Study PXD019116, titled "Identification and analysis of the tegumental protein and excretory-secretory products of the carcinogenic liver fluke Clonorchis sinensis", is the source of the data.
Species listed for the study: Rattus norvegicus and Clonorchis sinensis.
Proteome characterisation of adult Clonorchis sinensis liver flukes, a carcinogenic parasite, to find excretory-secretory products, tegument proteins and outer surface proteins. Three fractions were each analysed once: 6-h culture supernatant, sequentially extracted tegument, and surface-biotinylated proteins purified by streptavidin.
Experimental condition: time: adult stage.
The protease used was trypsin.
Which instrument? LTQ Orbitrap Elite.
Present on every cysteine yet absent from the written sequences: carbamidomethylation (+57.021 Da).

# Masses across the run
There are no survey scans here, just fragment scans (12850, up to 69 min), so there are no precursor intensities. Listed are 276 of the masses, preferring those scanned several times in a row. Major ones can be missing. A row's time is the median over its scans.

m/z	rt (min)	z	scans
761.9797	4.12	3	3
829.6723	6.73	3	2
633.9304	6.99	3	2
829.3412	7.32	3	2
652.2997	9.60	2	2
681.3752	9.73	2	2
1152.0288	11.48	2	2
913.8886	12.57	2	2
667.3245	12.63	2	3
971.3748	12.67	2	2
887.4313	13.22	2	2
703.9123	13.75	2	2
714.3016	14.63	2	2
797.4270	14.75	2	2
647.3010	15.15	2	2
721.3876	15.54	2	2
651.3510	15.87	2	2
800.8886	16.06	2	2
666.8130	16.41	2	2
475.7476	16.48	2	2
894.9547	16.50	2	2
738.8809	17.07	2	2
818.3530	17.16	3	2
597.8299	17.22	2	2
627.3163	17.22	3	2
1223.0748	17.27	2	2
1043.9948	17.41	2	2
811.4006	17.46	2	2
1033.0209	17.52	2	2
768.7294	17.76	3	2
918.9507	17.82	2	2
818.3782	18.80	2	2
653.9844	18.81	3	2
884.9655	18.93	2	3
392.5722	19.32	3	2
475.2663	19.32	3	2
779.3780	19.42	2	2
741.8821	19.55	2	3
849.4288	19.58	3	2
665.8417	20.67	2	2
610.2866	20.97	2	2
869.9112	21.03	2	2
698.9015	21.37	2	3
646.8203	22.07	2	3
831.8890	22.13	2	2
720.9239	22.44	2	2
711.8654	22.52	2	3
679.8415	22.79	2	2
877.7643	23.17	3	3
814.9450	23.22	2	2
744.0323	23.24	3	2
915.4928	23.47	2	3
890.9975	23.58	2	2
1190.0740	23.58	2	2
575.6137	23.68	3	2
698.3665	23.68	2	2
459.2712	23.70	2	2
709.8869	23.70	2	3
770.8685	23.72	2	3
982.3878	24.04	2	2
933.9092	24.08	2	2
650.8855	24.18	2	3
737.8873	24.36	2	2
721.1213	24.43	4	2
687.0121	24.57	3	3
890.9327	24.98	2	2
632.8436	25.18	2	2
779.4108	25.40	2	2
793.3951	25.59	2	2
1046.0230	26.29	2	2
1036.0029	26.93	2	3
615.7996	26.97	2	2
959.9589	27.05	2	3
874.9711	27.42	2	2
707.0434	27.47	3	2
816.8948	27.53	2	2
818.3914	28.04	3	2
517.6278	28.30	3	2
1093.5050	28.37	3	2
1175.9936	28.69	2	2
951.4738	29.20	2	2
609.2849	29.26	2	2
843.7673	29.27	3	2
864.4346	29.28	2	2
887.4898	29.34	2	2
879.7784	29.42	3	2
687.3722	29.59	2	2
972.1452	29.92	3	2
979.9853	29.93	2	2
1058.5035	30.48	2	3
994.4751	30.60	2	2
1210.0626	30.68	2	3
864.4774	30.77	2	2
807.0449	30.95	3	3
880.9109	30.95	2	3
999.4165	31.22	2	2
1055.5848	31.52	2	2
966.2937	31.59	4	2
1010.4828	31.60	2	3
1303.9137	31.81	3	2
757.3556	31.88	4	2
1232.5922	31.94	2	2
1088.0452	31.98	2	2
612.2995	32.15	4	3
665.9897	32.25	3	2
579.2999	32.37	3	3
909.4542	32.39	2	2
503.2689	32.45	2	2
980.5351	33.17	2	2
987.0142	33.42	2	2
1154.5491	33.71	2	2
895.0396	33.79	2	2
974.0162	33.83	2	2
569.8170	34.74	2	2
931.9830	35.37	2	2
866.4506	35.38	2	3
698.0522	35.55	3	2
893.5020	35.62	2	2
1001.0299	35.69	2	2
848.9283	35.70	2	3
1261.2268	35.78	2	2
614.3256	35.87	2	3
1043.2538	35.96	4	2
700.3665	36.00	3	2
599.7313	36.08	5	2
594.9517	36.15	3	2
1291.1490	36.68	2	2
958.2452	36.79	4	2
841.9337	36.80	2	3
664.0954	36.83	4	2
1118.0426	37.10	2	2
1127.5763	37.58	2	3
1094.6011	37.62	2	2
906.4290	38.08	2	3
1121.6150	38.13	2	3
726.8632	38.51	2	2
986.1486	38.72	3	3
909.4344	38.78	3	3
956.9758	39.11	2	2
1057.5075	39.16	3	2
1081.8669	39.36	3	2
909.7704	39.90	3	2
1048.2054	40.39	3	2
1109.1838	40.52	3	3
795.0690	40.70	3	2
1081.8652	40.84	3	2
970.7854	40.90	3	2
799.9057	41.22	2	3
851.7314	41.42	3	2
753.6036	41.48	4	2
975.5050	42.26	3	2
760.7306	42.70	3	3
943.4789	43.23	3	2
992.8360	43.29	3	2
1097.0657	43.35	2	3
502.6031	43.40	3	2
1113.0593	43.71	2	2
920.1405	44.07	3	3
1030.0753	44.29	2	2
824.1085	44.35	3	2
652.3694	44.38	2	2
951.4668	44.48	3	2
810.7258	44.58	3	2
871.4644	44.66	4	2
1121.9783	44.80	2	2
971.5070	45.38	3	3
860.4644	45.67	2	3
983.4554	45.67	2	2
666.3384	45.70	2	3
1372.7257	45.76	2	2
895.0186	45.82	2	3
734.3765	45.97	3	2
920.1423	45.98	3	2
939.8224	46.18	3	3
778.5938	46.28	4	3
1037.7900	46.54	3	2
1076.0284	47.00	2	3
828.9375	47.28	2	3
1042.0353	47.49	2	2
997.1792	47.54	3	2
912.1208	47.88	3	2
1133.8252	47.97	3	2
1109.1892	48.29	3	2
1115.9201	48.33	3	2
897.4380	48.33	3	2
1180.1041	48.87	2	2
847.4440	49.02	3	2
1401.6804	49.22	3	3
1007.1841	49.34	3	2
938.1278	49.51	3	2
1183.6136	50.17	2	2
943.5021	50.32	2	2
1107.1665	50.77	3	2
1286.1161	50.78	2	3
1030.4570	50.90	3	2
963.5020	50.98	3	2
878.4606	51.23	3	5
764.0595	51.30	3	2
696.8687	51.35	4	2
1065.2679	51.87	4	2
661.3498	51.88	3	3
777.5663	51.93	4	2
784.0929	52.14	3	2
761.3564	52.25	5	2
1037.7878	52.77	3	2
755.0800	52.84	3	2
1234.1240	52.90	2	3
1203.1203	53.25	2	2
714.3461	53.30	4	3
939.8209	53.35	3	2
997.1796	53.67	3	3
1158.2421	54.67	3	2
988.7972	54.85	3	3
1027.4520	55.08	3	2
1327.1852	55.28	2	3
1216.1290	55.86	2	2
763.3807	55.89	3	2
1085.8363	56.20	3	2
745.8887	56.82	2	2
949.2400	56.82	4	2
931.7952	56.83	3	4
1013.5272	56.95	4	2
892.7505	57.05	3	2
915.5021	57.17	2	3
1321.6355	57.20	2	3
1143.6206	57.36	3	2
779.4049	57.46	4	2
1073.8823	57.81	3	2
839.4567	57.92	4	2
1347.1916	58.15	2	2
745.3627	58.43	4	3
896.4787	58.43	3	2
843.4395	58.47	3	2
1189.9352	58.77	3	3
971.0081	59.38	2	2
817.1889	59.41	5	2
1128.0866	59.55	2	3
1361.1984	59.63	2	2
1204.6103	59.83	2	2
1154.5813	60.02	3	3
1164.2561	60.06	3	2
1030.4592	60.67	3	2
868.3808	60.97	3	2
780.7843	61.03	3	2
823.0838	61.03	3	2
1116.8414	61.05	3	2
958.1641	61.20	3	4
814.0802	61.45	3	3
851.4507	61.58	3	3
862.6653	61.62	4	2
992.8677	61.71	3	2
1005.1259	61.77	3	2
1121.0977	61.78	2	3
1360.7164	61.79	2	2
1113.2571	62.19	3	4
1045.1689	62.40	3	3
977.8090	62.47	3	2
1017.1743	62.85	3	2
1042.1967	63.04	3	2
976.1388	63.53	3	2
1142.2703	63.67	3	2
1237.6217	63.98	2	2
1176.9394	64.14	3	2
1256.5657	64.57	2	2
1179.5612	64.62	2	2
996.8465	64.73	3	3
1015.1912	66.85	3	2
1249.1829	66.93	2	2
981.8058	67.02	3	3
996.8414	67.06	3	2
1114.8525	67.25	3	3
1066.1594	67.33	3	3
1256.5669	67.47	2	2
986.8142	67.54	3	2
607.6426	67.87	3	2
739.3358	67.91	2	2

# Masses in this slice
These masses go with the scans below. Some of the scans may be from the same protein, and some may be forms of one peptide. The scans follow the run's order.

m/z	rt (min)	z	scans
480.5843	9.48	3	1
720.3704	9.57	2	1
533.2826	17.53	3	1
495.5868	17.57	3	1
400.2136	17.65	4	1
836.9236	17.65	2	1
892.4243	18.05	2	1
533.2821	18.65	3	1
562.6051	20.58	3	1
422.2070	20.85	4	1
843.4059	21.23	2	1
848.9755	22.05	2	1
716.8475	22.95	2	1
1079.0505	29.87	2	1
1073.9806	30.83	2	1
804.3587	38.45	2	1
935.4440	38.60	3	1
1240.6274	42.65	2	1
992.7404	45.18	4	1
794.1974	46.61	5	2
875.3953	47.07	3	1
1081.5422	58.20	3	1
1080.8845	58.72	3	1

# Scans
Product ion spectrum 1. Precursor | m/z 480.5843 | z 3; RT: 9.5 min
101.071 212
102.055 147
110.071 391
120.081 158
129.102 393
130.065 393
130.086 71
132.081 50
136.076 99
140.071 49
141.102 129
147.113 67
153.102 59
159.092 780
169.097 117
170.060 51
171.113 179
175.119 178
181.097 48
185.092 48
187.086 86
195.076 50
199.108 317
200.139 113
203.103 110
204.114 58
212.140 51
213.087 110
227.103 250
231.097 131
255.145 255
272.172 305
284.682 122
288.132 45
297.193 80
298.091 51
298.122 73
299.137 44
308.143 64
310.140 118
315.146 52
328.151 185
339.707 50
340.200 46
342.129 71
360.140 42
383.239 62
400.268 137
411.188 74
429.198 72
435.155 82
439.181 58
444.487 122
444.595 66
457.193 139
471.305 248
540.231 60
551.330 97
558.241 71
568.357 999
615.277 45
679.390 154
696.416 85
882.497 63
Peak labels: 175.119 (y1 +R) | 272.172 (y2 +P) | 400.268 (y3 +K) | 471.305 (y4 +A) | 568.357 (y5 +P) | 284.682 (y5²⁺) | 696.416 (y6 +Q) | 882.497 (y7 +W) | 199.108 (b2 +TP) | 328.151 (b3 +E) | 429.198 (b4 +T) | 558.241 (b5 +E) | 255.145 (y2-NH3) | 383.239 (y3-NH3) | 551.330 (y5-NH3) | 679.390 (y6-NH3) | 340.200 (y6-NH3²⁺) | 181.097 (b2-H2O) | 310.140 (b3-H2O) | 411.188 (b4-H2O) | 540.231 (b5-H2O) | 171.113 (a2) | 141.102 (int. PA-CO) | 169.097 (int. PA) | 200.139 (int. AK) | 203.103 (int. ET-CO) | 213.087 (int. ET-H2O) | 227.103 (int. PE) | 231.097 (int. ET) | 297.193 (int. PAK) | 315.146 (int. WQ) | 342.129 (int. ETE-H2O) | 360.140 (int. ETE) | 457.193 (int. PETE) | 101.071 (immonium Q) | 102.055 (immonium E) | 159.092 (immonium W)
What it could be:
1) TPETEWQPAKPR (0.98)
Source protein: Myoferlin (CSKR_201251, A0A8T1MNR8)

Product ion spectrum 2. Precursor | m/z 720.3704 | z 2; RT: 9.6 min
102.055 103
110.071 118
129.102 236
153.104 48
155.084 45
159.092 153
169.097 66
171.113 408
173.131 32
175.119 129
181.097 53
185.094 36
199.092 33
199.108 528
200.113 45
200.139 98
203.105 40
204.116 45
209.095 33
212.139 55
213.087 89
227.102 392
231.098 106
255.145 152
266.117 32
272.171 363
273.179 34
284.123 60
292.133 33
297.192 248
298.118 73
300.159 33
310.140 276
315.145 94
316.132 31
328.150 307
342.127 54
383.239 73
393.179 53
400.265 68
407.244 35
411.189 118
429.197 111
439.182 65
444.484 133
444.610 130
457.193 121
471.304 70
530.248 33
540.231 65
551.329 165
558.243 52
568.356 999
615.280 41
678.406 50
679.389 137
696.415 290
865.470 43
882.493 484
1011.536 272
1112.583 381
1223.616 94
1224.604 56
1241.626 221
Same neutral mass as scan 1, at another charge and at about the same time. Recurring here: scan 1's b5, y1, y2, y3, y4, y5, y6 and y7.
Peak labels: 175.119 (y1 +R) | 272.171 (y2 +P) | 400.265 (y3 +K) | 471.304 (y4 +A) | 568.356 (y5 +P) | 696.415 (y6 +Q) | 882.493 (y7 +W) | 1011.536 (y8 +E) | 1112.583 (y9 +T) | 1241.626 (y10 +E) | 199.108 (b2 +TP) | 328.150 (b3 +E) | 429.197 (b4 +T) | 558.243 (b5 +E) | 255.145 (y2-NH3) | 383.239 (y3-NH3) | 551.329 (y5-NH3) | 679.389 (y6-NH3) | 865.470 (y7-NH3) | 1223.616 (y10-H2O) | 1224.604 (y10-NH3) | 181.097 (b2-H2O) | 310.140 (b3-H2O) | 411.189 (b4-H2O) | 540.231 (b5-H2O) | 171.113 (a2) | 300.159 (a3) | 530.248 (a5) | 169.097 (int. PA) | 200.139 (int. AK) | 213.087 (int. ET-H2O) | 227.102 (int. PE) | 231.098 (int. ET) | 297.192 (int. PAK) | 315.145 (int. WQ) | 457.193 (int. PETE) | 102.055 (immonium E) | 159.092 (immonium W) | 200.113 (b2 iso1)
What it could be:
1) TPETEWQPAKPR (0.99)
Source protein: Myoferlin (CSKR_201251, A0A8T1MNR8)

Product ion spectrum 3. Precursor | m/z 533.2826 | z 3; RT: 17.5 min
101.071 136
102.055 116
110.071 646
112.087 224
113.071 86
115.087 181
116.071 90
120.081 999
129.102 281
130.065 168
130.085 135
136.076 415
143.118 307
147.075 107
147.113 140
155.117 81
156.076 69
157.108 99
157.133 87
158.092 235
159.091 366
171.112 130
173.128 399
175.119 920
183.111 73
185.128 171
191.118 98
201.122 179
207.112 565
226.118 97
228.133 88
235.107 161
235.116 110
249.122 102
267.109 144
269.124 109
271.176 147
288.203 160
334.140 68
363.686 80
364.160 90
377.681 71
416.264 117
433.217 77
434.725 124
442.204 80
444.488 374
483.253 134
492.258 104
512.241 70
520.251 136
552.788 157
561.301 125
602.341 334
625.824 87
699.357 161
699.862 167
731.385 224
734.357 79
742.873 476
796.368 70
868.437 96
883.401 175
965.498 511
Peak labels: 175.119 (y1 +R) | 288.203 (y2 +L) | 416.264 (y3 +Q) | 602.341 (y4 +W) | 731.385 (y5 +E) | 868.437 (y6 +H) | 434.725 (y6²⁺) | 965.498 (y7 +P) | 483.253 (y7²⁺) | 561.301 (y8²⁺ +R) | 625.824 (y9²⁺ +E) | 699.357 (y10²⁺ +F) | 742.873 (y11²⁺ +S) | 201.122 (b2 +LS) | 157.108 (y1-H2O) | 158.092 (y1-NH3) | 271.176 (y2-NH3) | 552.788 (y8-NH3²⁺) | 734.357 (y11-NH3²⁺) | 183.111 (b2-H2O) | 173.128 (a2) | 207.112 (int. SF-CO) | 235.107 (int. SF) | 267.109 (int. HE) | 364.160 (int. PHE) | 433.217 (int. FER) | 520.251 (int. SFER) | 101.071 (immonium Q) | 102.055 (immonium E) | 110.071 (immonium H) | 112.087 (immonium R-NH3) | 120.081 (immonium F) | 159.091 (immonium W) | 699.862 (y10²⁺ iso1)
What it could be:
1) LSFERPHEWQLR (0.99)
Source protein: Myoferlin (CSKR_201251, A0A8T1MNR8)

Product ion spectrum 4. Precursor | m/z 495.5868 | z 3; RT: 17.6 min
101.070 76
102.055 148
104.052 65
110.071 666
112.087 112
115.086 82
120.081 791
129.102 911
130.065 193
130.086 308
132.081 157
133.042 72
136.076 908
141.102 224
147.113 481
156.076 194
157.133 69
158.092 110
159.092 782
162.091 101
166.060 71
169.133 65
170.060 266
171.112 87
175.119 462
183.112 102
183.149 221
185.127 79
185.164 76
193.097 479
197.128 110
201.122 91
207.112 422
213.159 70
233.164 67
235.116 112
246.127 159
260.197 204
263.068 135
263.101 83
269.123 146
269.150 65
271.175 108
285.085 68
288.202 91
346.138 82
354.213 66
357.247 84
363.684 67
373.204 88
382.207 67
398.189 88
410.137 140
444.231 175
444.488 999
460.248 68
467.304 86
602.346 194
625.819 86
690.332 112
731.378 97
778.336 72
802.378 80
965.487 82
Relative to scan 3, this peptide measures about 113.09 Da lighter. Recurring here: scan 3's y1, y2, y4, y5, y7 and y9²⁺.
Peak labels: 175.119 (y1 +R) | 288.202 (y2 +L) | 602.346 (y4 +WQ) | 731.378 (y5 +E) | 965.487 (y7 +PH) | 625.819 (y9²⁺ +ER) | 158.092 (y1-NH3) | 271.175 (y2-NH3) | 346.138 (b3-H2O) | 207.112 (a2) | 101.070 (immonium Q) | 102.055 (immonium E) | 110.071 (immonium H) | 112.087 (immonium R-NH3) | 120.081 (immonium F) | 159.092 (immonium W)
What it could be:
1) SFERPHEWQLR (0.85)
Source protein: Myoferlin (CSKR_201251, A0A8T1MNR8)

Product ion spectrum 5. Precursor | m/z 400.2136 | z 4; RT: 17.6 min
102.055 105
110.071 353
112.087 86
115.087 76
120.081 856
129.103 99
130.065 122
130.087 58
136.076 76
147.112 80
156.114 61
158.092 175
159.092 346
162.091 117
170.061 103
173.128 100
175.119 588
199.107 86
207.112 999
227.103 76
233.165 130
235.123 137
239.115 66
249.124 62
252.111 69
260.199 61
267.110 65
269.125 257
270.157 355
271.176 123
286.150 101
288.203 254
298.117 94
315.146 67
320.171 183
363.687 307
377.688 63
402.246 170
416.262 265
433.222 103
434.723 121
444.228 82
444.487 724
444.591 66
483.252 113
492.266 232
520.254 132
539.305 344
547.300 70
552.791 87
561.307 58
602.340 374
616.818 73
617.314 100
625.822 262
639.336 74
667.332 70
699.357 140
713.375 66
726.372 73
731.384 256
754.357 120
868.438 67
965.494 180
Same neutral mass as scan 3, at another charge and at about the same time. The peaks in common include scan 3's y5, y6, y6²⁺, y7, y7²⁺, y8²⁺, y9²⁺ and y10²⁺.
Peak labels: 175.119 (y1 +R) | 288.203 (y2 +L) | 416.262 (y3 +Q) | 602.340 (y4 +W) | 731.384 (y5 +E) | 868.438 (y6 +H) | 434.723 (y6²⁺) | 965.494 (y7 +P) | 483.252 (y7²⁺) | 561.307 (y8²⁺ +R) | 625.822 (y9²⁺ +E) | 699.357 (y10²⁺ +F) | 158.092 (y1-NH3) | 271.176 (y2-NH3) | 552.791 (y8-NH3²⁺) | 616.818 (y9-H2O²⁺) | 617.314 (y9-NH3²⁺) | 173.128 (a2) | 239.115 (int. HE-CO) | 267.110 (int. HE) | 286.150 (int. ER) | 315.146 (int. WQ) | 433.222 (int. FER) | 520.254 (int. SFER) | 102.055 (immonium E) | 110.071 (immonium H) | 112.087 (immonium R-NH3) | 120.081 (immonium F) | 159.092 (immonium W)
What it could be:
1) LSFERPHEWQLR (0.99)
Source protein: Myoferlin (CSKR_201251, A0A8T1MNR8)

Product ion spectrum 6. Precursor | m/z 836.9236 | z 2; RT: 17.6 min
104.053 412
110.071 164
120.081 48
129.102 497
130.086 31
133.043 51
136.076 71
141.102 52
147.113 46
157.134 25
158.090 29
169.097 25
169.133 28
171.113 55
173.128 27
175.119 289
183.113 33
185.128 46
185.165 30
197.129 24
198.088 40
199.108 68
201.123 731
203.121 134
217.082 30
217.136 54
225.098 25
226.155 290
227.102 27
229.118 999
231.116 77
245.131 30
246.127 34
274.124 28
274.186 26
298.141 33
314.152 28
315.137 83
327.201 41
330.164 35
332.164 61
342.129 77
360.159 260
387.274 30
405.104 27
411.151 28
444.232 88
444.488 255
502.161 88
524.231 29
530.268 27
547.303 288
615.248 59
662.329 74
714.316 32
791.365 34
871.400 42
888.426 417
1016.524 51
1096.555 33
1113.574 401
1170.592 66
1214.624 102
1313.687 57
Peak labels: 175.119 (y1 +R) | 274.186 (y2 +V) | 387.274 (y3 +I) | 547.303 (y4 +C) | 662.329 (y5 +D) | 791.365 (y6 +E) | 888.426 (y7 +P) | 1016.524 (y8 +K) | 1113.574 (y9 +P) | 1214.624 (y10 +T) | 1313.687 (y11 +V) | 229.118 (b2 +DL) | 360.159 (b3 +M) | 158.090 (y1-NH3) | 871.400 (y7-NH3) | 1096.555 (y9-NH3) | 201.123 (a2) | 332.164 (a3) | 171.113 (int. TP-CO) | 199.108 (int. TP) | 203.121 (int. MV-CO) | 217.136 (int. LM-CO) | 226.155 (int. PK) | 227.102 (int. PE) | 231.116 (int. MV) | 245.131 (int. LM) | 246.127 (int. CI-CO) | 274.124 (int. CI) | 327.201 (int. TPK) | 342.129 (int. PED) | 502.161 (int. PEDC) | 615.248 (int. PEDCI) | 714.316 (int. PEDCIV) | 104.053 (immonium M) | 133.043 (immonium C(cam))
What it could be:
1) DLMVTPKPEDCIVR (0.99)
Source protein: Myoferlin (CSKR_201251, A0A8T1MNR8)

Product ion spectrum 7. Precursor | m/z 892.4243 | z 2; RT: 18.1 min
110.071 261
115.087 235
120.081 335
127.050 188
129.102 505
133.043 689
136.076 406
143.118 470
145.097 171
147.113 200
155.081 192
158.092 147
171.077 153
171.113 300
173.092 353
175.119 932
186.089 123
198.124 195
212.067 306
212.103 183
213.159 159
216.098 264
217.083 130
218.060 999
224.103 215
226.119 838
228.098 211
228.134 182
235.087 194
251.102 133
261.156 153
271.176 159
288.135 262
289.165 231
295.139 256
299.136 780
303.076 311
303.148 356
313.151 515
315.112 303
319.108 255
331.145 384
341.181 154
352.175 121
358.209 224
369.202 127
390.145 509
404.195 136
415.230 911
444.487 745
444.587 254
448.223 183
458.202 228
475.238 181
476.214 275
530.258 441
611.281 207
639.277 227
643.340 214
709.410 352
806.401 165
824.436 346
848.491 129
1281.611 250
Peak labels: 147.113 (y1 +K) | 261.156 (y2 +N) | 358.209 (y3 +P) | 415.230 (y4 +G) | 530.258 (y5 +D) | 643.340 (y6 +I) | 806.401 (y7 +Y) | 1281.611 (y11) | 173.092 (b2 +AT) | 390.145 (b4 +CG) | 129.102 (y1-H2O) | 341.181 (y3-NH3) | 155.081 (b2-H2O) | 315.112 (b3-H2O) | 145.097 (a2) | 295.139 (int. PQS-H2O) | 313.151 (int. PQS) | 319.108 (int. TCG) | 331.145 (int. CGI) | 476.214 (int. PQSY) | 639.277 (int. PQSYY) | 133.043 (immonium C(cam)) | 136.076 (immonium Y)
What it could be:
1) ATCGIPQSYYIDGPNK (0.99)
Source protein: Myoferlin (CSKR_201251, A0A8T1MNR8)

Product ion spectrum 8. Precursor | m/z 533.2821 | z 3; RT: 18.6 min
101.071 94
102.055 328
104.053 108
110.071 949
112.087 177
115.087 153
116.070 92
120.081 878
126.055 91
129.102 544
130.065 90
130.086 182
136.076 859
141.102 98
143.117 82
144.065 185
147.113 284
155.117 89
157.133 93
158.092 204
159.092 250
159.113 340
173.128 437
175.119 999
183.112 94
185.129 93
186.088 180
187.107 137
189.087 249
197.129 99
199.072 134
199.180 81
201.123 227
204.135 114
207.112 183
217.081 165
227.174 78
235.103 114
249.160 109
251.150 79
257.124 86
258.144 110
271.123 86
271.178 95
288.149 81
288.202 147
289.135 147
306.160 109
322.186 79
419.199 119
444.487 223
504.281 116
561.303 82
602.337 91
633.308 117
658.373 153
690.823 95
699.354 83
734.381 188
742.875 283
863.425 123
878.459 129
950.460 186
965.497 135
Same neutral mass as scan 5, in a different charge state. Recurring here: that scan's y1, y2, y4, y7, y8²⁺ and y10²⁺.
Peak labels: 175.119 (y1 +R) | 288.202 (y2 +L) | 602.337 (y4 +WQ) | 965.497 (y7 +PHE) | 561.303 (y8²⁺ +R) | 699.354 (y10²⁺ +FE) | 742.875 (y11²⁺ +S) | 201.123 (b2 +LS) | 158.092 (y1-NH3) | 271.178 (y2-NH3) | 183.112 (b2-H2O) | 173.128 (a2) | 101.071 (immonium Q) | 102.055 (immonium E) | 110.071 (immonium H) | 112.087 (immonium R-NH3) | 120.081 (immonium F) | 159.092 (immonium W)
What it could be:
1) LSFERPHEWQLR (0.99)
Source protein: Myoferlin (CSKR_201251, A0A8T1MNR8)

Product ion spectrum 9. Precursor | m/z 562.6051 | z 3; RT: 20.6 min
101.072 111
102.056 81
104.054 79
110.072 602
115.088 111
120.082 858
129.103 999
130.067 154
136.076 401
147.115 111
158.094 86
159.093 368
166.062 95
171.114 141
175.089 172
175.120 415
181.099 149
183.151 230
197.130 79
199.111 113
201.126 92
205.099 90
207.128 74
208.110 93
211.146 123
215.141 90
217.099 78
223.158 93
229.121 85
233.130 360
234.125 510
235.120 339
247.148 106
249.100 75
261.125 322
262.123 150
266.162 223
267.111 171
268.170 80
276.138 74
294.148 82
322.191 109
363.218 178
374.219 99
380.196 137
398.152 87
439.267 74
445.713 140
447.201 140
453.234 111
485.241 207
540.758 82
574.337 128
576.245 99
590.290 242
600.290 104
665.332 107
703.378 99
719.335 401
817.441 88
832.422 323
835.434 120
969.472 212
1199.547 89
Peak labels: 175.120 (y1 +R) | 322.191 (y2 +F) | 453.234 (y3 +M) | 590.290 (y4 +H) | 719.335 (y5 +E) | 832.422 (y6 +L) | 969.472 (y7 +H) | 485.241 (y7²⁺) | 1199.547 (y9 +TE) | 600.290 (y9²⁺) | 262.123 (b2 +NF) | 158.094 (y1-NH3) | 540.758 (y8-H2O²⁺) | 234.125 (a2) | 380.196 (int. EHL) | 398.152 (int. EHM) | 101.072 (immonium Q) | 102.056 (immonium E) | 104.054 (immonium M) | 110.072 (immonium H) | 120.082 (immonium F)
What it could be:
1) NFQPTEHLEHMFR (0.99)
Source protein: Myoferlin (CSKR_201251, A0A8T1MNR8)

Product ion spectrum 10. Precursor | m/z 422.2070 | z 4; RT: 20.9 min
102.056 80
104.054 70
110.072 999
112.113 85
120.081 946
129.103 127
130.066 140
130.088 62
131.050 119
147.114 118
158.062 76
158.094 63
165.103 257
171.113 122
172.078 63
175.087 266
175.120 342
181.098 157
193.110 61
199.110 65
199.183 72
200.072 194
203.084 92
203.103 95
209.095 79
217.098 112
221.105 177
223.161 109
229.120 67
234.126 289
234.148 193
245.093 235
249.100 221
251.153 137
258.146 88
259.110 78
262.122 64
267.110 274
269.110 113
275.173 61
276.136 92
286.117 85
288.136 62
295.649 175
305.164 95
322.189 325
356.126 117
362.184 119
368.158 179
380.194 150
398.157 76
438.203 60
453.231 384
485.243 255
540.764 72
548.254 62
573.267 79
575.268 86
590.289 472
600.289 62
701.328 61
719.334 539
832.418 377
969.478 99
Same neutral mass as scan 9, at another charge and at about the same time. Shared peaks include scan 9's y2, y3, y4, y5, y6, y7, y7²⁺ and y9²⁺.
Peak labels: 175.120 (y1 +R) | 322.189 (y2 +F) | 453.231 (y3 +M) | 590.289 (y4 +H) | 295.649 (y4²⁺) | 719.334 (y5 +E) | 832.418 (y6 +L) | 969.478 (y7 +H) | 485.243 (y7²⁺) | 600.289 (y9²⁺ +TE) | 262.122 (b2 +NF) | 158.094 (y1-NH3) | 305.164 (y2-NH3) | 573.267 (y4-NH3) | 701.328 (y5-H2O) | 540.764 (y8-H2O²⁺) | 245.093 (b2-NH3) | 234.126 (a2) | 362.184 (a3) | 171.113 (int. PT-CO) | 181.098 (int. PT-H2O) | 199.110 (int. PT) | 249.100 (int. EH-H2O) | 251.153 (int. HL) | 267.110 (int. EH) | 269.110 (int. HM) | 276.136 (int. FQ) | 368.158 (int. TEH) | 380.194 (int. EHL) | 102.056 (immonium E) | 104.054 (immonium M) | 110.072 (immonium H) | 120.081 (immonium F)
What it could be:
1) NFQPTEHLEHMFR (0.99)
Source protein: Myoferlin (CSKR_201251, A0A8T1MNR8)

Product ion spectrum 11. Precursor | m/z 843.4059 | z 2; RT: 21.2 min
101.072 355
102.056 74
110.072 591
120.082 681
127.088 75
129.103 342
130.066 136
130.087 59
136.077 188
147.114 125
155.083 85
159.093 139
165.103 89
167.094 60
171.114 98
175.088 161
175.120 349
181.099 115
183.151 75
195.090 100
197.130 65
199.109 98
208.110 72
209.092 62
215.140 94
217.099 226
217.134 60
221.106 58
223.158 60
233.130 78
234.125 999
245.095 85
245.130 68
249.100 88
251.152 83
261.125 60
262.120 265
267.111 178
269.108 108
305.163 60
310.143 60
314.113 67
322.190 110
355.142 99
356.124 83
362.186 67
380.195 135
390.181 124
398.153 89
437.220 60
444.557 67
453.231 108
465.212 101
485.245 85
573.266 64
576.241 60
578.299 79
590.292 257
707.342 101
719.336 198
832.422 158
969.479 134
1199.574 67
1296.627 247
The same neutral mass as scan 10, at another charge and at about the same time. Recurring here: that scan's y1, y2, y3, y4, y5, y6, y7 and y7²⁺.
Peak labels: 175.120 (y1 +R) | 322.190 (y2 +F) | 453.231 (y3 +M) | 590.292 (y4 +H) | 719.336 (y5 +E) | 832.422 (y6 +L) | 969.479 (y7 +H) | 485.245 (y7²⁺) | 1199.574 (y9 +TE) | 1296.627 (y10 +P) | 262.120 (b2 +NF) | 390.181 (b3 +Q) | 305.163 (y2-NH3) | 573.266 (y4-NH3) | 245.095 (b2-NH3) | 234.125 (a2) | 362.186 (a3) | 171.114 (int. PT-CO) | 181.099 (int. PT-H2O) | 199.109 (int. PT) | 223.158 (int. HL-CO) | 249.100 (int. EH-H2O) | 251.152 (int. HL) | 267.111 (int. EH) | 269.108 (int. HM) | 380.195 (int. EHL) | 398.153 (int. EHM) | 465.212 (int. PTEH) | 578.299 (int. PTEHL) | 707.342 (int. PTEHLE) | 101.072 (immonium Q) | 102.056 (immonium E) | 110.072 (immonium H) | 120.082 (immonium F)
What it could be:
1) NFQPTEHLEHMFR (0.99)
Source protein: Myoferlin (CSKR_201251, A0A8T1MNR8)

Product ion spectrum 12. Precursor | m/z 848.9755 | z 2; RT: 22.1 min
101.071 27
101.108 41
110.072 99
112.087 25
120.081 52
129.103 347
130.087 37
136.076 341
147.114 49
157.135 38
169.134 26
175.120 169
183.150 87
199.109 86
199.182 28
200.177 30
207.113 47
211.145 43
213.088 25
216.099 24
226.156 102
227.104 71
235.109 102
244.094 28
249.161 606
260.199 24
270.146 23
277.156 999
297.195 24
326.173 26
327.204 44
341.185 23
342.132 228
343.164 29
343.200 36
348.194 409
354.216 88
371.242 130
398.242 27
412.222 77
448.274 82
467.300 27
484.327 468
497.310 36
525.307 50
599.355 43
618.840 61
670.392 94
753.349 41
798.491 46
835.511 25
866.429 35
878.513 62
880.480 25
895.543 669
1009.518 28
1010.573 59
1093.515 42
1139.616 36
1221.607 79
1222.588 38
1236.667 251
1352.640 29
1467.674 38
Peak labels: 175.120 (y1 +R) | 371.242 (y3 +PV) | 484.327 (y4 +L) | 599.355 (y5 +D) | 670.392 (y6 +A) | 798.491 (y7 +K) | 895.543 (y8 +P) | 448.274 (y8²⁺) | 1010.573 (y9 +D) | 1139.616 (y10 +E) | 1236.667 (y11 +P) | 618.840 (y11²⁺) | 277.156 (b2 +IY) | 348.194 (b3 +A) | 354.216 (y3-NH3) | 467.300 (y4-NH3) | 878.513 (y8-NH3) | 249.161 (a2) | 183.150 (int. LP-CO) | 199.109 (int. PE-CO) | 207.113 (int. YA-CO) | 211.145 (int. LP) | 213.088 (int. DP) | 226.156 (int. PK) | 227.104 (int. PE) | 235.109 (int. YA) | 297.195 (int. PKA) | 326.173 (int. DLP) | 341.185 (int. DPK) | 342.132 (int. PED) | 412.222 (int. DPKA) | 525.307 (int. PKADL) | 101.108 (immonium K) | 112.087 (immonium R-NH3) | 136.076 (immonium Y)
What it could be:
1) IYALPEDPKADLPVR (0.99)
Source protein: Myoferlin (CSKR_201251, A0A8T1MNR8)

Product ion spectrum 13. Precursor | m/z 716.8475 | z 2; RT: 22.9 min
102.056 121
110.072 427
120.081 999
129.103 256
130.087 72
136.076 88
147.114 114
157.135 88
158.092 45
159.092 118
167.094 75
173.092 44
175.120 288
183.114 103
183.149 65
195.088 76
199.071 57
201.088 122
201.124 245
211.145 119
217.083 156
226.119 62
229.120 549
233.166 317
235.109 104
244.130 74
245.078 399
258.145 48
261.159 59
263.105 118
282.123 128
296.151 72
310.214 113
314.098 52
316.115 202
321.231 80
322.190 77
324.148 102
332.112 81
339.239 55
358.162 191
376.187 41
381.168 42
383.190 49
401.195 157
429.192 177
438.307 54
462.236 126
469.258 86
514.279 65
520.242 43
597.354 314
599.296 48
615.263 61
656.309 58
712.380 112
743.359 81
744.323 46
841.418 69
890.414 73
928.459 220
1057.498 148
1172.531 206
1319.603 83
Peak labels: 175.120 (y1 +R) | 322.190 (y2 +F) | 469.258 (y3 +F) | 597.354 (y4 +K) | 712.380 (y5 +D) | 841.418 (y6 +E) | 928.459 (y7 +S) | 1057.498 (y8 +E) | 1172.531 (y9 +D) | 1319.603 (y10 +F) | 261.159 (b2 +LF) | 376.187 (b3 +D) | 158.092 (y1-NH3) | 520.242 (y8-H2O²⁺) | 233.166 (a2) | 314.098 (int. DES-H2O) | 332.112 (int. DES) | 102.056 (immonium E) | 120.081 (immonium F)
What it could be:
1) LFDESEDKFFR (0.99)
Source protein: Myoferlin (CSKR_201251, A0A8T1MNR8)
Likely interfering peptide: LDEAIFSGHWEK, 2+, precursor 716.35. Ions: 147.114 (y1) | 229.120 (b2) | 358.162 (b3) | 462.236 (y3) | 599.296 (y4) | 890.414 (y7)

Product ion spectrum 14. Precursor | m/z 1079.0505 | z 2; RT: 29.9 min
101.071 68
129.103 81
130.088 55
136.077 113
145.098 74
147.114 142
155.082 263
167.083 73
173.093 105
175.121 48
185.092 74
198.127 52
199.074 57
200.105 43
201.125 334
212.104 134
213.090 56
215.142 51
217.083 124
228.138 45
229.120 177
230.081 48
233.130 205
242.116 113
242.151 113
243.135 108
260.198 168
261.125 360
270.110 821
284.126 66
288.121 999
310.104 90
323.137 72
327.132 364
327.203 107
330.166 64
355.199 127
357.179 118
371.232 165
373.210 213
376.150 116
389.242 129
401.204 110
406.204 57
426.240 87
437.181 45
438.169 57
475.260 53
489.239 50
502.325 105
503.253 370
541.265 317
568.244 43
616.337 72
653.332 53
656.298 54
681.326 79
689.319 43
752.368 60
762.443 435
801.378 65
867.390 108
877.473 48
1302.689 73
Peak labels: 147.114 (y1 +K) | 260.198 (y2 +I) | 389.242 (y3 +E) | 502.325 (y4 +I) | 762.443 (y6 +PY) | 877.473 (y7 +D) | 1302.689 (y12) | 173.093 (b2 +AT) | 288.121 (b3 +D) | 401.204 (b4 +L) | 129.103 (y1-H2O) | 130.088 (y1-NH3) | 371.232 (y3-H2O) | 155.082 (b2-H2O) | 270.110 (b3-H2O) | 145.098 (a2) | 373.210 (a4) | 167.083 (int. PS-H2O) | 185.092 (int. PS) | 199.074 (int. TD-H2O) | 201.125 (int. DL-CO) | 212.104 (int. PN) | 213.090 (int. DP) | 215.142 (int. IE-CO) | 217.083 (int. TD) | 229.120 (int. DL) | 233.130 (int. PY-CO) | 242.116 (int. PSG) | 242.151 (int. LQ) | 243.135 (int. IE) | 261.125 (int. PY) | 284.126 (int. ADP) | 327.132 (int. PND) | 330.166 (int. TDL) | 355.199 (int. PSGL) | 357.179 (int. DLQ) | 376.150 (int. DPY) | 426.240 (int. PSGLA) | 489.239 (int. DPYI) | 503.253 (int. PYIE) | 541.265 (int. PSGLAD) | 616.337 (int. PYIEI) | 101.071 (immonium Q) | 136.077 (immonium Y)
What it could be:
1) ATDLQPNDPSGLADPYIEIK (0.99)
Source protein: Myoferlin (CSKR_201251, A0A8T1MNR8)

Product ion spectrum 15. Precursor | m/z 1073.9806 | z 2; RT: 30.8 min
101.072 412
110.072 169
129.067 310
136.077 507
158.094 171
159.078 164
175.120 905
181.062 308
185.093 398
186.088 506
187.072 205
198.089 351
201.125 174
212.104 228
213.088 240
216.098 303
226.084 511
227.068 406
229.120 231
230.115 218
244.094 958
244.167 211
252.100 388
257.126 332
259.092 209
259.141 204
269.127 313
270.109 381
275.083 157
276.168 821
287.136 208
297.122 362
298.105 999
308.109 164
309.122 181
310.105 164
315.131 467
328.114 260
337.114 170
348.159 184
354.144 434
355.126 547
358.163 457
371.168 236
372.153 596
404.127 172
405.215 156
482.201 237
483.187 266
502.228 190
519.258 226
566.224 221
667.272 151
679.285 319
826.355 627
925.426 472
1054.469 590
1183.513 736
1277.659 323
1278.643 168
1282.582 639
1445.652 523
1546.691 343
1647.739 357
Peak labels: 175.120 (y1 +R) | 276.168 (y2 +T) | 405.215 (y3 +E) | 519.258 (y4 +N) | 679.285 (y5 +C) | 826.355 (y6 +F) | 925.426 (y7 +V) | 1054.469 (y8 +E) | 1183.513 (y9 +E) | 1282.582 (y10 +V) | 1445.652 (y11 +Y) | 1546.691 (y12 +T) | 1647.739 (y13 +T) | 244.094 (b2 +QD) | 315.131 (b3 +A) | 372.153 (b4 +G) | 158.094 (y1-NH3) | 259.141 (y2-NH3) | 502.228 (y4-NH3) | 226.084 (b2-H2O) | 227.068 (b2-NH3) | 297.122 (b3-H2O) | 298.105 (b3-NH3) | 354.144 (b4-H2O) | 355.126 (b4-NH3) | 482.201 (b5-H2O) | 483.187 (b5-NH3) | 101.072 (a1) | 216.098 (a2) | 287.136 (a3) | 129.067 (int. AG) | 159.078 (int. DA-CO) | 186.088 (int. GQ) | 187.072 (int. DA) | 201.125 (int. VE-CO) | 212.104 (int. QT-H2O) | 229.120 (int. VE) | 230.115 (int. QT) | 257.126 (int. AGQ) | 259.092 (int. EE) | 275.083 (int. CN) | 308.109 (int. FC) | 358.163 (int. VEE) | 404.127 (int. CNE) | 136.077 (immonium Y)
What it could be:
1) QDAGQTTYVEEVFCNETR (0.99)
Source protein: Myoferlin (CSKR_201251, A0A8T1MNR8)

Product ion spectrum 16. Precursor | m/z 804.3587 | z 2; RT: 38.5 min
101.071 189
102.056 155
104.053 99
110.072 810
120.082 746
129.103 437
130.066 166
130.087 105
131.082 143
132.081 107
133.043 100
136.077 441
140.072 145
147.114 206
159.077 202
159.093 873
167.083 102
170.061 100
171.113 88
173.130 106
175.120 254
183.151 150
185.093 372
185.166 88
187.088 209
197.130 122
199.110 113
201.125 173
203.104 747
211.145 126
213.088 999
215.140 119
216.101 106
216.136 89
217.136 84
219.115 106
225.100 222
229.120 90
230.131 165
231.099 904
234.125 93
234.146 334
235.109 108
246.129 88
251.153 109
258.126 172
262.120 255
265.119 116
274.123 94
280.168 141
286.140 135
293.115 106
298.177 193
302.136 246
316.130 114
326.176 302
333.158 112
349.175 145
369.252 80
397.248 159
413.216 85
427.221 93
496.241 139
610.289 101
Peak labels: 147.114 (y1 +K) | 234.146 (y2 +S) | 349.175 (y3 +D) | 496.241 (y4 +F) | 610.289 (y5 +N) | 231.099 (b2 +TE) | 302.136 (b3 +A) | 129.103 (y1-H2O) | 130.087 (y1-NH3) | 216.136 (y2-H2O) | 213.088 (b2-H2O) | 203.104 (a2) | 219.115 (int. AF) | 230.131 (int. AW-CO) | 234.125 (int. FN-CO) | 235.109 (int. YA) | 258.126 (int. AW) | 262.120 (int. FN) | 265.119 (int. EY-CO) | 293.115 (int. EY) | 316.130 (int. WE) | 333.158 (int. AFN) | 102.056 (immonium E) | 120.082 (immonium F) | 136.077 (immonium Y) | 159.093 (immonium W)
What it could be:
1) TEAWEYAFNFDSK (0.99)
Source protein: Myoferlin (CSKR_201251, A0A8T1MNR8)

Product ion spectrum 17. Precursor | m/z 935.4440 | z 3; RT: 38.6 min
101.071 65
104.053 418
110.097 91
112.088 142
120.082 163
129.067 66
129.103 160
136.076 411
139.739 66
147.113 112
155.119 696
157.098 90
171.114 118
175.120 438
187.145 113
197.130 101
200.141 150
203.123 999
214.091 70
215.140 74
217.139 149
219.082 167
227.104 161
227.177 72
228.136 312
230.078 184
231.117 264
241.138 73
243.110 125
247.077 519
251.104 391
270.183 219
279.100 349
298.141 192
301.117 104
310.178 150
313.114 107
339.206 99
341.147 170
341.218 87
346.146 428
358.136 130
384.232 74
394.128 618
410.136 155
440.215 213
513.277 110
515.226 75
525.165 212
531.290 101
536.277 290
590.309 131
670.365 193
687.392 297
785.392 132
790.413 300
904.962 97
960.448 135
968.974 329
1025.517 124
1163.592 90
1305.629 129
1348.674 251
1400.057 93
Peak labels: 175.120 (y1 +R) | 687.392 (y5) | 590.309 (y9²⁺) | 790.413 (y13²⁺) | 968.974 (y17²⁺) | 1025.517 (y18²⁺ +I) | 231.117 (b2 +VM) | 346.146 (b3 +D) | 670.365 (y5-NH3) | 785.392 (y6-NH3) | 203.123 (a2) | 243.110 (int. GAN) | 301.117 (int. AND) | 358.136 (int. GAND) | 394.128 (int. DYD) | 513.277 (int. LENR) | 525.165 (int. MDYD) | 104.053 (immonium M) | 112.088 (immonium R-NH3) | 136.076 (immonium Y)
What it could be:
1) VMDYDMIGANDTIGETYIDLENRR (0.90)
Source protein: Myoferlin (CSKR_201251, A0A8T1MNR8)

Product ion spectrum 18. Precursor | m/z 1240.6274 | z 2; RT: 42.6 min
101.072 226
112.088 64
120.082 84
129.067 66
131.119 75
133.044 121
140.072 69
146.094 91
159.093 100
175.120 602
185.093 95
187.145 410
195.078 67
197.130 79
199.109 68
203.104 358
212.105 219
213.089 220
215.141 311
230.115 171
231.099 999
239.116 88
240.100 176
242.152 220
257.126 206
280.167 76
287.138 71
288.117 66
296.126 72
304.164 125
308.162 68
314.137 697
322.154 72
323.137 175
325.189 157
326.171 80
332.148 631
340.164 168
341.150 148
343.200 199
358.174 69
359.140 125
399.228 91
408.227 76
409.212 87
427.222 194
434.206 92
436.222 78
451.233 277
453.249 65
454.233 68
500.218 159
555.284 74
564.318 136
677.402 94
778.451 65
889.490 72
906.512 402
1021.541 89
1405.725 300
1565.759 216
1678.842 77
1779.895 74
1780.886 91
Peak labels: 175.120 (y1 +R) | 304.164 (y2 +E) | 451.233 (y3 +F) | 564.318 (y4 +I) | 677.402 (y5 +L) | 778.451 (y6 +T) | 906.512 (y7 +Q) | 1021.541 (y8 +D) | 1405.725 (y11 +PTW) | 1565.759 (y12 +C) | 1678.842 (y13 +I) | 1779.895 (y14 +T) | 231.099 (b2 +TE) | 332.148 (b3 +T) | 287.138 (y2-NH3) | 434.206 (y3-NH3) | 889.490 (y7-NH3) | 213.089 (b2-H2O) | 314.137 (b3-H2O) | 427.222 (b4-H2O) | 555.284 (b5-H2O) | 203.104 (a2) | 187.145 (int. TL-CO) | 197.130 (int. TL-H2O) | 199.109 (int. PT) | 212.105 (int. QT-H2O) | 215.141 (int. TL) | 230.115 (int. QT) | 242.152 (int. LQ) | 257.126 (int. QQ) | 325.189 (int. TLQ-H2O) | 340.164 (int. QQT-H2O) | 343.200 (int. TLQ) | 358.174 (int. QQT) | 359.140 (int. CPT) | 500.218 (int. PTWD) | 101.072 (immonium Q) | 112.088 (immonium R-NH3) | 120.082 (immonium F) | 133.044 (immonium C(cam)) | 159.093 (immonium W) | 1780.886 (y14 iso1)
What it could be:
1) TETLQQTICPTWDQTLIFER (0.99)
Source protein: Myoferlin (CSKR_201251, A0A8T1MNR8)

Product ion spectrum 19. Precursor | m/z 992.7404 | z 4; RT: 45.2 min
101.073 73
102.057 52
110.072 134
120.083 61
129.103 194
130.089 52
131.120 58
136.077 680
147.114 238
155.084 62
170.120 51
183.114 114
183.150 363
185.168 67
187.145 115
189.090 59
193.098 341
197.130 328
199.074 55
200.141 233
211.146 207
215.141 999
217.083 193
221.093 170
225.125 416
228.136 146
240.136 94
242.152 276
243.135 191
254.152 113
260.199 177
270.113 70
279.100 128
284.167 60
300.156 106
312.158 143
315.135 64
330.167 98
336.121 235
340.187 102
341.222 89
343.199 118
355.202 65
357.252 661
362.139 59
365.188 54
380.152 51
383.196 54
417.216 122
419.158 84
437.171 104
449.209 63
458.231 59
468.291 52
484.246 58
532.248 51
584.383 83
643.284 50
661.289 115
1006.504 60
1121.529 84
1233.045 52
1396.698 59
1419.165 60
Peak labels: 147.114 (y1 +K) | 260.199 (y2 +L) | 357.252 (y3 +P) | 584.383 (y5 +NL) | 1006.504 (y8 +FCD) | 1121.529 (y9 +D) | 417.216 (y10³⁺ +K) | 1396.698 (y11 +F) | 243.135 (b2 +EL) | 300.156 (b3 +G) | 129.103 (y1-H2O) | 130.089 (y1-NH3) | 225.125 (b2-H2O) | 661.289 (b6-H2O) | 102.057 (a1) | 215.141 (a2) | 155.084 (int. GP) | 183.150 (int. PL-CO) | 193.098 (int. GY-CO) | 199.074 (int. DT-H2O) | 200.141 (int. QV-CO) | 211.146 (int. PL) | 217.083 (int. DT) | 221.093 (int. GY) | 228.136 (int. QV) | 242.152 (int. LQ) | 279.100 (int. YD) | 312.158 (int. DTL-H2O) | 330.167 (int. DTL) | 336.121 (int. GYD) | 340.187 (int. PLE) | 341.222 (int. LQV) | 343.199 (int. TLQ) | 383.196 (int. LN[Deamidated]GP) | 437.171 (int. GYDT) | 449.209 (int. LGYD) | 101.073 (immonium Q) | 110.072 (immonium H) | 120.083 (immonium F) | 136.077 (immonium Y)
What it could be:
1) ELGYDTLQVLN[Deamidated]GPLEKEEEFHEFKDFCDNLPLK (0.65)
2) ELGYDTLQVLNGPLEKEEEFHEFKDFCDNLPLK with an M+1 precursor (0.20)
The extra dalton could be deamidation or an isotope peak.
Source protein: Myoferlin (CSKR_201251, A0A8T1MNR8)

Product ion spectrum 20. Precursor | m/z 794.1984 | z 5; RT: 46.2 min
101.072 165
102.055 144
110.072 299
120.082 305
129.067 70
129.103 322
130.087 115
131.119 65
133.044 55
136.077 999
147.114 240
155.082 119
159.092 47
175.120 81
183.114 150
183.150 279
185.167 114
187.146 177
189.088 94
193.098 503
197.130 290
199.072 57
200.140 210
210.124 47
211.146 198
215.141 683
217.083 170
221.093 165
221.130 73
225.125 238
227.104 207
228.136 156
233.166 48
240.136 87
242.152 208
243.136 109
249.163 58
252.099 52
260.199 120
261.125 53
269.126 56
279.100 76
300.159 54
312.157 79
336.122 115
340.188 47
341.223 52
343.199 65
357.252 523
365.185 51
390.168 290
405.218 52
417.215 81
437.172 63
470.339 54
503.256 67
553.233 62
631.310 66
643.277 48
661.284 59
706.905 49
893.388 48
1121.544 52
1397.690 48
Peak labels: 147.114 (y1 +K) | 260.199 (y2 +L) | 357.252 (y3 +P) | 470.339 (y4 +L) | 1121.544 (y9) | 417.215 (y10³⁺ +K) | 243.136 (b2 +EL) | 300.159 (b3 +G) | 129.103 (y1-H2O) | 130.087 (y1-NH3) | 225.125 (b2-H2O) | 661.284 (b6-H2O) | 102.055 (a1) | 215.141 (a2) | 155.082 (int. GP) | 183.150 (int. PL-CO) | 189.088 (int. DT-CO) | 193.098 (int. GY-CO) | 199.072 (int. DT-H2O) | 200.140 (int. QV-CO) | 211.146 (int. PL) | 217.083 (int. DT) | 221.093 (int. GY) | 228.136 (int. QV) | 242.152 (int. LQ) | 269.126 (int. NGP) | 279.100 (int. YD) | 336.122 (int. GYD) | 340.188 (int. PLE) | 341.223 (int. LQV) | 343.199 (int. TLQ) | 405.218 (int. EFK) | 437.172 (int. GYDT) | 101.072 (immonium Q) | 110.072 (immonium H) | 120.082 (immonium F) | 133.044 (immonium C(cam)) | 136.077 (immonium Y)
What it could be:
1) ELGYDTLQVLNGPLEKEEEFHEFKDFCDNLPLK (0.90)
Source protein: Myoferlin (CSKR_201251, A0A8T1MNR8)

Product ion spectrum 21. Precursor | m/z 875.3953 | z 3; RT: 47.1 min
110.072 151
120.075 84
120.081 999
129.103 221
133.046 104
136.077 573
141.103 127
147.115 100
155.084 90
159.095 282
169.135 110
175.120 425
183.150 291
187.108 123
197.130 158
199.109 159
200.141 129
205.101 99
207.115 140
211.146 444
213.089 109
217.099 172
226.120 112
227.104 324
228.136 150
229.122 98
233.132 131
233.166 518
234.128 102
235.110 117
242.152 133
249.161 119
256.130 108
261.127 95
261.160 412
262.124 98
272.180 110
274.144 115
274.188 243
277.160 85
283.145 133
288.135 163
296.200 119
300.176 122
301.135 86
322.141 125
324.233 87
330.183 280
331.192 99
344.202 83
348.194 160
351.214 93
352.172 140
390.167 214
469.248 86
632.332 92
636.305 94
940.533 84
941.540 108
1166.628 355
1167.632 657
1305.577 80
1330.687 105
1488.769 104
Peak labels: none
What it could be: none found

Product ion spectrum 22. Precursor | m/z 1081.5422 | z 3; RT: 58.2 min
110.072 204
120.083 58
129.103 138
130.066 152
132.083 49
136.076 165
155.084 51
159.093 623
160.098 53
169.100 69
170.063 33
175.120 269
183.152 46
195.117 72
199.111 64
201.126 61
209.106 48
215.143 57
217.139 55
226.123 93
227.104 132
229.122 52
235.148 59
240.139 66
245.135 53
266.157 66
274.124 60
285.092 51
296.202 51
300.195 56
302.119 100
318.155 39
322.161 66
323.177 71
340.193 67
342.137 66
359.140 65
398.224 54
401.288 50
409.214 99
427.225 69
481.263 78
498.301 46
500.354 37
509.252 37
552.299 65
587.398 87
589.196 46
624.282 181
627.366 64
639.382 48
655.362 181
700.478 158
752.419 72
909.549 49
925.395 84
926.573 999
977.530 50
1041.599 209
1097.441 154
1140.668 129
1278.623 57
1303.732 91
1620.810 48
Peak labels: 175.120 (y1 +R) | 401.288 (y3 +LI) | 500.354 (y4 +V) | 587.398 (y5 +S) | 700.478 (y6 +L) | 926.573 (y8 +PE) | 1041.599 (y9 +D) | 1140.668 (y10 +V) | 1303.732 (y11 +Y) | 655.362 (b5) | 752.419 (b6 +P) | 977.530 (b9 +PAG) | 1278.623 (b11 +WD) | 909.549 (y8-NH3) | 240.139 (b2-H2O) | 627.366 (a5) | 1620.810 (precursor²⁺) | 169.100 (int. PA) | 199.111 (int. PE-CO) | 201.126 (int. LS) | 227.104 (int. PE) | 300.195 (int. LSV) | 359.140 (int. GWD) | 398.224 (int. LFH) | 509.252 (int. PPAGW) | 624.282 (int. PPAGWD) | 110.072 (immonium H) | 120.083 (immonium F) | 136.076 (immonium Y) | 159.093 (immonium W) | 160.098 (immonium W iso1)
What it could be:
1) KELFHPPAGWDWDGDWYVDPELSVLIR with an M+2 precursor (0.99)
Source protein: Myoferlin (CSKR_201251, A0A8T1MNR8)

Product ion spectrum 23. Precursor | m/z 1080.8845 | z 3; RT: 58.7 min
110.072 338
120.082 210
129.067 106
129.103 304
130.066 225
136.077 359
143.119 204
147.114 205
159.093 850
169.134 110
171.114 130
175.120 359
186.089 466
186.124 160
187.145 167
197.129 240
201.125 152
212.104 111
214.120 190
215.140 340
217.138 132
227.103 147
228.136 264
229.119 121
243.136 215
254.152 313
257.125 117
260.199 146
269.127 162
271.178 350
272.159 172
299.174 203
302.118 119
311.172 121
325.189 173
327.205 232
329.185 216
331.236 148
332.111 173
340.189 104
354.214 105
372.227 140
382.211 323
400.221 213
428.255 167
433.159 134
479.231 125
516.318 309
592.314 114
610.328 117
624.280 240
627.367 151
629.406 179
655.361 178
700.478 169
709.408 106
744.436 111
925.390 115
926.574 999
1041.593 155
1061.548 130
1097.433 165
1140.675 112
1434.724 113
Peak labels: 175.120 (y1 +R) | 700.478 (y6) | 926.574 (y8 +PE) | 1041.593 (y9 +D) | 1140.675 (y10 +V) | 655.361 (b5) | 271.178 (y2-NH3) | 627.367 (a5) | 340.189 (int. PEL) | 624.280 (int. PPAGWD) | 110.072 (immonium H) | 120.082 (immonium F) | 136.077 (immonium Y) | 159.093 (immonium W)
What it could be:
1) KELFHPPAGWDWDGDWYVDPELSVLIR (0.60)
Source protein: Myoferlin (CSKR_201251, A0A8T1MNR8), if the peptide is right

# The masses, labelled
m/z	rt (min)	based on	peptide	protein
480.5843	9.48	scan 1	TPETEWQPAKPR	Myoferlin (A0A8T1MNR8)
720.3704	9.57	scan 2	TPETEWQPAKPR	Myoferlin (A0A8T1MNR8)
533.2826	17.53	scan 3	LSFERPHEWQLR	Myoferlin (A0A8T1MNR8)
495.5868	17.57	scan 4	SFERPHEWQLR	Myoferlin (A0A8T1MNR8)
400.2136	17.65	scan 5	LSFERPHEWQLR	Myoferlin (A0A8T1MNR8)
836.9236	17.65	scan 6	DLMVTPKPEDCIVR	Myoferlin (A0A8T1MNR8)
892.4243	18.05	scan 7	ATCGIPQSYYIDGPNK	Myoferlin (A0A8T1MNR8)
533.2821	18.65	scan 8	LSFERPHEWQLR	Myoferlin (A0A8T1MNR8)
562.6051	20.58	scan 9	NFQPTEHLEHMFR	Myoferlin (A0A8T1MNR8)
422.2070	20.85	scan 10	NFQPTEHLEHMFR	Myoferlin (A0A8T1MNR8)
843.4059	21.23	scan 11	NFQPTEHLEHMFR	Myoferlin (A0A8T1MNR8)
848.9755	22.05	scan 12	IYALPEDPKADLPVR	Myoferlin (A0A8T1MNR8)
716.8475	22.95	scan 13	LFDESEDKFFR	Myoferlin (A0A8T1MNR8)
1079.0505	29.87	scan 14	ATDLQPNDPSGLADPYIEIK	Myoferlin (A0A8T1MNR8)
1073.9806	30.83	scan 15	QDAGQTTYVEEVFCNETR	Myoferlin (A0A8T1MNR8)
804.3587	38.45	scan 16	TEAWEYAFNFDSK	Myoferlin (A0A8T1MNR8)
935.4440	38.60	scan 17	VMDYDMIGANDTIGETYIDLENRR	Myoferlin (A0A8T1MNR8)
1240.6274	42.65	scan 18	TETLQQTICPTWDQTLIFER	Myoferlin (A0A8T1MNR8)
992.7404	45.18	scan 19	ELGYDTLQVLN[Deamidated]GPLEKEEEFHEFKDFCDNLPLK (uncertain)	Myoferlin (A0A8T1MNR8)
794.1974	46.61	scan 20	ELGYDTLQVLNGPLEKEEEFHEFKDFCDNLPLK	Myoferlin (A0A8T1MNR8)
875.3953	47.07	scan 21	unlabelled	-
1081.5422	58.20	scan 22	KELFHPPAGWDWDGDWYVDPELSVLIR with an M+2 precursor	Myoferlin (A0A8T1MNR8)
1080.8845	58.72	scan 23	KELFHPPAGWDWDGDWYVDPELSVLIR (uncertain)	Myoferlin (A0A8T1MNR8), if the peptide is right

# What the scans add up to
- Scans 1, 2, 3, 4, 5, 6, 7, 8, 9, 10, 11, 12, 13, 14, 15, 16, 17, 18, 19, 20 and 22: 15 peptides of Myoferlin (CSKR_201251, A0A8T1MNR8). These scans cover residues 804-814, 883-939, 989-1001, 1046-1058, 1118-1129, 1162-1181, 1472-1504, 1526-1540, 1544-1557, 1563-1582, 1623-1646 and 1652-1667 of its 2060 residues. Scan 23 may belong here too.